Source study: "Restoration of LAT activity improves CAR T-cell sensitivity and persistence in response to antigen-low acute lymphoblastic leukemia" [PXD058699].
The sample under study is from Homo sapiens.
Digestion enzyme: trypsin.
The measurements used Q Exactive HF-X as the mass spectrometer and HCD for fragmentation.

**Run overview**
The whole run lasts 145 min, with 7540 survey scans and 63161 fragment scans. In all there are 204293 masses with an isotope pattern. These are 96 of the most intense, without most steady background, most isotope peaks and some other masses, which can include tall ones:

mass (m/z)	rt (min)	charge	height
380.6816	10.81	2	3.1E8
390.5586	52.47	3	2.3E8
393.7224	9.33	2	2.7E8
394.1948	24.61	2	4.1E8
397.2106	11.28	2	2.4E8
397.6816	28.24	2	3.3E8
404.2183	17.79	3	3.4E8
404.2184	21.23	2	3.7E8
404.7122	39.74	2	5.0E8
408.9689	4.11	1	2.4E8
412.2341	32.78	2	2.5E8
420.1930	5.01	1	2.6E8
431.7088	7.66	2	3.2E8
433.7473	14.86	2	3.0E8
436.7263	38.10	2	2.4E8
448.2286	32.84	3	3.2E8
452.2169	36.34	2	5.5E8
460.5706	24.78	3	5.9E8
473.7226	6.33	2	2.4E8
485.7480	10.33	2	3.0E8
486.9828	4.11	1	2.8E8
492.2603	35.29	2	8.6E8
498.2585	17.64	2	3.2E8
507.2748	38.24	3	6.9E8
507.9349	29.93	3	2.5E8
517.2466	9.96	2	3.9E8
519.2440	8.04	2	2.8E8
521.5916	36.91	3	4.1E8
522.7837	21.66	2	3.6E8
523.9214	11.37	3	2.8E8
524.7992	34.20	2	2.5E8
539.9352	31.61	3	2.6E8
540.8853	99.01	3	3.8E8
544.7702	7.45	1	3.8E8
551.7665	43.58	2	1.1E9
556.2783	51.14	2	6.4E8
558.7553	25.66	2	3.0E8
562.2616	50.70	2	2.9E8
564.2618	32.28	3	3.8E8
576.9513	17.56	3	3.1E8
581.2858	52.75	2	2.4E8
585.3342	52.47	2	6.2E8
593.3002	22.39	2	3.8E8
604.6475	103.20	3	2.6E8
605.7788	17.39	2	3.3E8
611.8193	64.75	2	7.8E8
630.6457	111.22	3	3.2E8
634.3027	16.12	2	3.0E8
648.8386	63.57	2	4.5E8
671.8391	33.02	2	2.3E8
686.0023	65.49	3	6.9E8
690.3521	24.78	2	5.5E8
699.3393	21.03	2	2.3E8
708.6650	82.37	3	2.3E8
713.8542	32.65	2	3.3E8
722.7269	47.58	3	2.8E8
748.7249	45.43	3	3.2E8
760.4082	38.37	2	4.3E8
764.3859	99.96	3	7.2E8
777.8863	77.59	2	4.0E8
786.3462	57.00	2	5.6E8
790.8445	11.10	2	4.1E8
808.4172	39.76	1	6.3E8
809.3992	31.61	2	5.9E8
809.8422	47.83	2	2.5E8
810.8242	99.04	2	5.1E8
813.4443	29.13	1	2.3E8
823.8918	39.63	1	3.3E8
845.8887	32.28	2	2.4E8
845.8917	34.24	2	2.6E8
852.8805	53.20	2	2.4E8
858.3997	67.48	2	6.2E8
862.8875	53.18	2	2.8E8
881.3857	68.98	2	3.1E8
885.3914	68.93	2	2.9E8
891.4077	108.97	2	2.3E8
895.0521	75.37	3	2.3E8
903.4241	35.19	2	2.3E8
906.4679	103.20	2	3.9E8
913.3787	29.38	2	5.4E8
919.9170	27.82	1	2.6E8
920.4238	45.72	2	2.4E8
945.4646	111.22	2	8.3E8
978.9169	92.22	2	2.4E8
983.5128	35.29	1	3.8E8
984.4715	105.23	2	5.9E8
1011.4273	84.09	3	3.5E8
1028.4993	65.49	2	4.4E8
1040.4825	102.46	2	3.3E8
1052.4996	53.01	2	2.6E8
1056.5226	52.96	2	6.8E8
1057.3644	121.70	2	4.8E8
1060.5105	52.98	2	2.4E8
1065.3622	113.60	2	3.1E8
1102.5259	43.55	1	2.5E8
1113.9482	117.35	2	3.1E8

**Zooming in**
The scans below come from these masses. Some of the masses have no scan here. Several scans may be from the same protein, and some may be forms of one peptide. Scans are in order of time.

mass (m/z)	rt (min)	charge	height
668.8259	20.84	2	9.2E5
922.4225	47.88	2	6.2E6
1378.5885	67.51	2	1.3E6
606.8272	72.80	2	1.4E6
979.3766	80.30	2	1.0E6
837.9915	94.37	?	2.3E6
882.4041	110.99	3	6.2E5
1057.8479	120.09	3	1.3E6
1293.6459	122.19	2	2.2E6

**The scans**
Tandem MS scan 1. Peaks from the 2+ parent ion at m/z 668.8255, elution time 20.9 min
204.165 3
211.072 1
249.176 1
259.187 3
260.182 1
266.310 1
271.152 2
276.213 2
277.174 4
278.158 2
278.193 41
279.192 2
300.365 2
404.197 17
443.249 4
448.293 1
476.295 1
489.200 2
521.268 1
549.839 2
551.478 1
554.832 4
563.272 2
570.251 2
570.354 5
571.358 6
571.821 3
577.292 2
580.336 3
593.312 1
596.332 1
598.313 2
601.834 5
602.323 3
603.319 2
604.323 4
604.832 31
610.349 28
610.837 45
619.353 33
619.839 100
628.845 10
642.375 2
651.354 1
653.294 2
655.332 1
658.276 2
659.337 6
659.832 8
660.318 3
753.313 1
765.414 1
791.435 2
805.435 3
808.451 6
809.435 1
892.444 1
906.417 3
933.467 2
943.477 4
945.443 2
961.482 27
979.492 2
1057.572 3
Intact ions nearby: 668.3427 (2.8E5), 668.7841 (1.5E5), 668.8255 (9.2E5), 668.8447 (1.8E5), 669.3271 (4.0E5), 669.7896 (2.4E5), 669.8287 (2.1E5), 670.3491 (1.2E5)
Candidate: IR[Label:13C(6)]AENGTGSS[Phospho]PR[Label:13C(6)]
P(correct): 0.40
From: Exosome complex component RRP46 (EXOSC5, Q9NQT4), if the peptide is right
Fragment matches: prec-H3PO4^2 (619.839); y2 (278.193); b10-H3PO4 (961.482); b2-NH3 (259.187); prec-NH3^2 (660.318); b8 (805.435); b11-NH3^2 (570.251); b2 (276.213); y2-H2O (260.182); b4 (476.295); b9 (892.444)

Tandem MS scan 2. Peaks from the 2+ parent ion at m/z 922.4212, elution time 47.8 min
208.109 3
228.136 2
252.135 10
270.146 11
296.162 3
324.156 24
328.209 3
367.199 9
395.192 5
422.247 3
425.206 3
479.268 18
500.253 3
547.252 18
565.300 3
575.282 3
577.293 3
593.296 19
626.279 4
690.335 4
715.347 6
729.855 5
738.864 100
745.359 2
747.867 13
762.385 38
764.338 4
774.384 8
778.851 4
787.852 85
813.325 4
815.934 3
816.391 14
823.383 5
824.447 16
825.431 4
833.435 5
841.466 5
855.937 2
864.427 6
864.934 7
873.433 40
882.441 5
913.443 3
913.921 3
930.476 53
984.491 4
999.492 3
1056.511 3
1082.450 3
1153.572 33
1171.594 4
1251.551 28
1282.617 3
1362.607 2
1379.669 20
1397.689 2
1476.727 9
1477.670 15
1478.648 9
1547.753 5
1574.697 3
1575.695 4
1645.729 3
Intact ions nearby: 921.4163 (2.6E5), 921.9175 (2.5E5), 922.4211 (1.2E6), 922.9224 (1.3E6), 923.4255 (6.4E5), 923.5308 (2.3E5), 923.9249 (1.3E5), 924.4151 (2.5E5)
Candidate: TPAPPEPGS[Phospho]PAPGEGPSGR[Label:13C(6)]
P(correct): 0.99
From: TCF3 fusion partner (TFPT, P0C1Z6)
Fragment matches: y16-H3PO4^2 (738.864); y16^2 (787.852); y10 (930.476); prec-H3PO4^2 (873.433); y8 (762.385); y13-H3PO4 (1153.572); y13 (1251.551); internal PPE (324.156); y15-H3PO4 (1379.669); b6 (593.296); y5 (479.268); b9-H3PO4 (816.391); b3 (270.146); b3-H2O (252.135); b4 (367.199); y16-H3PO4 (1476.727); y17-H3PO4^2 (774.384); internal APPE (395.192); y17-H3PO4 (1547.753); y16-H2O^2 (778.851); y16 isotope (1575.695); y13^2 (626.279); b11-H3PO4 (984.491); y14-H3PO4 (1282.617); y16 (1574.697); y4 (422.247); b6-H2O (575.282); y12-H3PO4 (1056.511); y11-H3PO4 (999.492); b10-H3PO4 (913.443); y11-H3PO4^2 (500.253); y13-H3PO4^2 (577.293); y17 (1645.729); a6 (565.300); b11 (1082.450); y8-NH3 (745.359)

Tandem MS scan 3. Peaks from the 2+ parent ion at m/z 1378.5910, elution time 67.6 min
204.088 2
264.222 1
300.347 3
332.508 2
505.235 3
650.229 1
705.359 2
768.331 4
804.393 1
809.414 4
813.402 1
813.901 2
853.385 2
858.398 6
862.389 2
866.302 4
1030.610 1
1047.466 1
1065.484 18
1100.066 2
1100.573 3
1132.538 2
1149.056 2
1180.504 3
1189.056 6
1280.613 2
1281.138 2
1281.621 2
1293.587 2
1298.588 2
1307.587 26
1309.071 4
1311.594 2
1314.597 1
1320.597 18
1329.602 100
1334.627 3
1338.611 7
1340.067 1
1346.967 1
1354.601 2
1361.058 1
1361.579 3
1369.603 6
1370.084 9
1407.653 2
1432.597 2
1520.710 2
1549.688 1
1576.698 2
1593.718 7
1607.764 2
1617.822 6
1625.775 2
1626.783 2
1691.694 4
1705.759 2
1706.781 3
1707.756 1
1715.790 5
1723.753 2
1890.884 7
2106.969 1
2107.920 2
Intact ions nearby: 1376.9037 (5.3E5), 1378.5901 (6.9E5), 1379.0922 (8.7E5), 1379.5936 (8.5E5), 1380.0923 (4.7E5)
Candidate: [Gln->pyro-Glu]-QTS[Phospho]NRSEPSGEINIDSSGETVGSGER
P(correct): 0.65
Other candidates: [Gln->pyro-Glu]-QT[Phospho]SNRSEPSGEINIDSSGETVGSGER (0.20)
These differ only in where the modification sits.
From: Condensin-2 complex subunit D3 (NCAPD3, P42695)
Fragment matches (first sequence): prec-H3PO4^2 (1329.602); y11 (1065.484); prec-NH3^2 (1370.084); y19 (1890.884); b15-H3PO4 (1593.718); y23^2 (1189.056); prec-H2O^2 (1369.603); b15 (1691.694); b7-H3PO4 (768.331); b7 (866.302); y17 (1706.781); y12 (1180.504); y5 (505.235); y14 (1407.653); y15 (1520.710); y7 (705.359); y13 (1293.587); y11-H2O (1047.466); b5 (650.229); y21 (2106.969)

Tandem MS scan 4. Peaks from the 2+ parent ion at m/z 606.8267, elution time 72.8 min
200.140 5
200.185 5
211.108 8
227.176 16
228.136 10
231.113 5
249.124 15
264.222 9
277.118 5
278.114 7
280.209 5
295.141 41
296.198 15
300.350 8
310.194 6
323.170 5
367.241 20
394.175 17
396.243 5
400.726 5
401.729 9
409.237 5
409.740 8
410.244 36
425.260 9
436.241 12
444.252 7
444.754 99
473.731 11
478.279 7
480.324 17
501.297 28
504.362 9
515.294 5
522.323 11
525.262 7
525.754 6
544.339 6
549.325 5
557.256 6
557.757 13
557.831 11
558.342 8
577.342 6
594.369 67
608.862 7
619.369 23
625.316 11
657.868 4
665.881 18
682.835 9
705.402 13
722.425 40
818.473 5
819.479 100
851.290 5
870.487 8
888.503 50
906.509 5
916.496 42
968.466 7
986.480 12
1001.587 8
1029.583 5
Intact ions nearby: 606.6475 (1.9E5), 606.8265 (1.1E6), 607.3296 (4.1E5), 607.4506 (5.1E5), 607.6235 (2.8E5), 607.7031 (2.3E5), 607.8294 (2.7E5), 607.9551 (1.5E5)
Candidate: LIS[Phospho]PQNLSVR[Label:13C(6)]
P(correct): 0.99
From: Probable helicase senataxin (SETX, Q7Z333)
Fragment matches: y7 (819.479); y8-H3PO4^2 (444.754); y5 (594.369); y8-H3PO4 (888.503); y6 (722.425); y7^2 (410.244); y9-H3PO4^2 (501.297); y3 (367.241); y4 (480.324); b3 (394.175); b2 (227.176); b3-H3PO4 (296.198); y6-NH3 (705.402); y8 (986.480); internal NL (228.136); y7-NH3^2 (401.729); y9-H3PO4 (1001.587); y8-H2O (968.466); y5-NH3 (577.342); y2 (280.209); internal NL-CO (200.140)

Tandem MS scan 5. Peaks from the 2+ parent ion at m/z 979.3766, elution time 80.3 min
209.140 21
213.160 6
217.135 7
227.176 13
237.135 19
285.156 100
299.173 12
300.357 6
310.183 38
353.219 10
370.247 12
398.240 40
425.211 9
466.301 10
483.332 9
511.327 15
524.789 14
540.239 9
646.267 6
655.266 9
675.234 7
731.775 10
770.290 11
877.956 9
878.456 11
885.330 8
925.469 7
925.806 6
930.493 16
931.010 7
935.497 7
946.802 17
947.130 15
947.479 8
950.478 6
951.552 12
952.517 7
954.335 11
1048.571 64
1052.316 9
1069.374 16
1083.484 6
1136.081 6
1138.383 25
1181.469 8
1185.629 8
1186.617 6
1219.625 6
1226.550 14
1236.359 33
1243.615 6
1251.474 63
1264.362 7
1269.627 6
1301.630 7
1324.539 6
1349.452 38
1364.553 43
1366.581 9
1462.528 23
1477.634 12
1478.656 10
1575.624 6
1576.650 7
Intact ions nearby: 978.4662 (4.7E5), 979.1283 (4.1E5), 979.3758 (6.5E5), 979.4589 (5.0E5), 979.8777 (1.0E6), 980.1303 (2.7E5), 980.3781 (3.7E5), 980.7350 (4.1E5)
Candidate: GQVIIIS[Phospho]DS[Phospho]DDDDDER[Label:13C(6)]
P(correct): 0.99
From: Probable helicase senataxin (SETX, Q7Z333)
Fragment matches: b3 (285.156); b4 (398.240); y2 (310.183); y11-H3PO4 (1349.452); y10-H3PO4 (1236.359); y12-H3PO4 (1462.528); y9-H3PO4 (1069.374); b5 (511.327); a4 (370.247); y6 (770.290); y8-H3PO4 (954.335); y12-H3PO4^2 (731.775); y8 (1052.316); y5 (655.266); a5 (483.332); y4 (540.239); y3 (425.211); y7 (885.330); y11-H3PO4^2 (675.234); y13-H3PO4 (1575.624)

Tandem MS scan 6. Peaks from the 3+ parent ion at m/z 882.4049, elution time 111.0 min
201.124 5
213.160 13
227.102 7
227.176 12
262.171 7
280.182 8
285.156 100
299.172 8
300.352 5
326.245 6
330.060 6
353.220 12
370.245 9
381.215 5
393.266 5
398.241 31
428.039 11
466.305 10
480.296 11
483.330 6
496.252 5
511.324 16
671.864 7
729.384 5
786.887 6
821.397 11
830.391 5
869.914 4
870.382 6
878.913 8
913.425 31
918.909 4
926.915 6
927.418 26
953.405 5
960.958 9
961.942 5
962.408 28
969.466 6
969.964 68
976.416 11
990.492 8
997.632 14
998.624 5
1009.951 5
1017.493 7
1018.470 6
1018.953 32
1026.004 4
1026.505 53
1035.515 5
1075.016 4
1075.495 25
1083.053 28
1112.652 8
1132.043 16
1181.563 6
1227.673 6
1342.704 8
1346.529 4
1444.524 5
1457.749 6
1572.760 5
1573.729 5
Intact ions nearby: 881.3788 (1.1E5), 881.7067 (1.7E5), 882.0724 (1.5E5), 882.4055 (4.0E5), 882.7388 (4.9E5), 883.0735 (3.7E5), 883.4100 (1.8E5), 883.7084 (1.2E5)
Against scan 5, this peptide measures about 687.45 Da heavier. Shared peaks include that scan's b3, b4 and b5. Moved by the same mass: that scan's y2 to 997.632 (y8 here), y3 to 1112.652 (y9 here), y4 to 1227.673 (y10 here), y5 to 1342.704 (y11 here), y6 to 1457.749 (y12 here).
Candidate: GQVIIIS[Phospho]DS[Phospho]DDDDDER[Label:13C(6)]ILSLEK[Label:2H(4)]
P(correct): 0.99
From: Probable helicase senataxin (SETX, Q7Z333)
Fragment matches: b3 (285.156); y17-H3PO4^2 (1018.953); b4 (398.241); y16-H3PO4^2 (962.408); y18-H3PO4^2 (1075.495); b5 (511.324); y19-H3PO4^2 (1132.043); y8 (997.632); internal VI (213.160); internal II (227.176); y4 (480.296); y14-H3PO4^2 (821.397); a4 (370.245); y2 (280.182); y15-H3PO4^2 (878.913); y11 (1342.704); y9 (1112.652); y2-H2O (262.171); y11^2 (671.864); y20-H3PO4^2 (1181.563); y13^2 (786.887); a5 (483.330); y10 (1227.673); y14^2 (870.382); internal VII (326.245); y12 (1457.749); y3 (393.266); y13 (1572.760); y12^2 (729.384); b4-NH3 (381.215); internal LS (201.124); y15-H2O^2 (918.909)

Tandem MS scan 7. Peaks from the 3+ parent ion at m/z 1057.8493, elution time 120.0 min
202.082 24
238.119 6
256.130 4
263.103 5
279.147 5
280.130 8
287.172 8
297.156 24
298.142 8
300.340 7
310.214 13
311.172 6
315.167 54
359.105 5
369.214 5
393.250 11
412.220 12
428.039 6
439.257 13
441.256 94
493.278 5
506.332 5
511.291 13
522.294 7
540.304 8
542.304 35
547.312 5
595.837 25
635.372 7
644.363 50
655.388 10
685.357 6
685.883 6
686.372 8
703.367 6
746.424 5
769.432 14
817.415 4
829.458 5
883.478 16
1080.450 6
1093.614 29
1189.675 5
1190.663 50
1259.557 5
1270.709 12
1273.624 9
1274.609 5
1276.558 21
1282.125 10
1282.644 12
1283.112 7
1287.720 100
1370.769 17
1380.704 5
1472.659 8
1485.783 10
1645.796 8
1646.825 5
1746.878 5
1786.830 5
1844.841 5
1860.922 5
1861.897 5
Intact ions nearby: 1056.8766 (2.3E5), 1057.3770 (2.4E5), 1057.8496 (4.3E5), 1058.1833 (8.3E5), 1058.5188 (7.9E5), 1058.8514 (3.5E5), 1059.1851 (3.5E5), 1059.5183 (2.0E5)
Candidate: NSLPVPVLETYNTC[Carbamidomethyl]DT[Phospho]PPPLNNLTPYR[Label:13C(6)]
P(correct): 0.95
From: Actin-binding protein WASF2 (WASF2, Q9Y6W5)
Fragment matches: y11 (1287.720); y3 (441.256); b3 (315.167); y11^2 (644.363); y10 (1190.663); y4 (542.304); y9 (1093.614); y10^2 (595.837); b3-H2O (297.156); b2 (202.082); y12-H3PO4 (1370.769); y7 (883.478); y6 (769.432); b5 (511.291); internal LPV (310.214); internal PVLE (439.257); b4 (412.220); internal PVPV (393.250); y5 (655.388); y13-H3PO4 (1485.783); b3-NH3 (298.142); a3 (287.172); internal PVLET (540.304); y12-H3PO4^2 (685.883); internal PVLETY (703.367); y15-H3PO4 (1746.878); y9^2 (547.312); b5-H2O (493.278); y15 (1844.841); y16-H3PO4 (1860.922); internal PVPVL (506.332); b16-H3PO4 (1786.830)

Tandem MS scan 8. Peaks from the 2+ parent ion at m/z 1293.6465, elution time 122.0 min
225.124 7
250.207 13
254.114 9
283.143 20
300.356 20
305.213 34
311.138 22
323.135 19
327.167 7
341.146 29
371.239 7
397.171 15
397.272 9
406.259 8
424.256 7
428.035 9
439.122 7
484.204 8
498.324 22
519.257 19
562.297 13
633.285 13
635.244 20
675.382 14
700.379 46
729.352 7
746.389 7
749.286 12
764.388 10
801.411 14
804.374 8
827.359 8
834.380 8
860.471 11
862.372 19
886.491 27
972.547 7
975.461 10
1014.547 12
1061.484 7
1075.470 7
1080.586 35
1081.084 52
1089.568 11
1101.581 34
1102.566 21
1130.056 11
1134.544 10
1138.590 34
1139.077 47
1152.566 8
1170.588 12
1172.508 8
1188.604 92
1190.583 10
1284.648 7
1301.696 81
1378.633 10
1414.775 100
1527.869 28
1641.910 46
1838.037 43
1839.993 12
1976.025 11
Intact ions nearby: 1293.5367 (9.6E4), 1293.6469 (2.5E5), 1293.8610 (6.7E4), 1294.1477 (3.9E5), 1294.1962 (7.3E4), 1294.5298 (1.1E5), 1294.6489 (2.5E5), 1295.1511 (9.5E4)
Candidate: YFPSSS[Phospho]PVNILLSSQSVSDTFVK[Label:2H(4)]
P(correct): 0.60
Other candidates: YFPSS[Phospho]SPVNILLSSQSVSDTFVK[Label:2H(4)] (0.20); YFPS[Phospho]SSPVNILLSSQSVSDTFVK[Label:2H(4)] (0.15)
These differ only in where the modification sits.
From: Probable helicase senataxin (SETX, Q7Z333)
Fragment matches (first sequence): y13 (1414.775); y11 (1188.604); y12 (1301.696); y6 (700.379); y15 (1641.910); y17 (1838.037); y10 (1101.581); y21^2 (1138.590); y14 (1527.869); y8 (886.491); b2 (311.138); y4 (498.324); a2 (283.143); internal PSSS[Phospho]PV (635.244); y2 (250.207); y11-H2O (1170.588); y9 (1014.547); y21-NH3^2 (1130.056); y21-H3PO4^2 (1089.568); y3 (397.272); b10 (1172.508); prec-H2O^2 (1284.648); internal PVNI (424.256); internal PSSS[Phospho] (439.122)

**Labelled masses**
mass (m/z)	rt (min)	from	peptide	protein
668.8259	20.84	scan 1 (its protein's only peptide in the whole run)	IR[Label:13C(6)]AENGTGSS[Phospho]PR[Label:13C(6)] (only a guess)	EXOSC5, if the peptide is right (rests on one peptide)
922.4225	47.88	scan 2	TPAPPEPGS[Phospho]PAPGEGPSGR[Label:13C(6)]	TFPT
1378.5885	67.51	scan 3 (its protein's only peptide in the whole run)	[Gln->pyro-Glu]-QTS[Phospho]NRSEPSGEINIDSSGETVGSGER (site uncertain)	NCAPD3 (rests on one peptide)
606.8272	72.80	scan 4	LIS[Phospho]PQNLSVR[Label:13C(6)]	SETX
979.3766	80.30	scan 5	GQVIIIS[Phospho]DS[Phospho]DDDDDER[Label:13C(6)]	SETX
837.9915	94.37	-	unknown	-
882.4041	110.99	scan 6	GQVIIIS[Phospho]DS[Phospho]DDDDDER[Label:13C(6)]ILSLEK[Label:2H(4)]	SETX
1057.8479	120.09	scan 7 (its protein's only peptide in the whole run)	NSLPVPVLETYNTC[Carbamidomethyl]DT[Phospho]PPPLNNLTPYR[Label:13C(6)]	WASF2 (rests on one peptide)
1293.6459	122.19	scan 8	YFPSSS[Phospho]PVNILLSSQSVSDTFVK[Label:2H(4)] (site uncertain)	SETX

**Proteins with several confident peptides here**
- Scans 4, 5, 6 and 8: 4 peptides of Probable helicase senataxin (SETX, Q7Z333). These scans cover residues 1011-1032, 1328-1337 and 1681-1703 of its 2677 residues.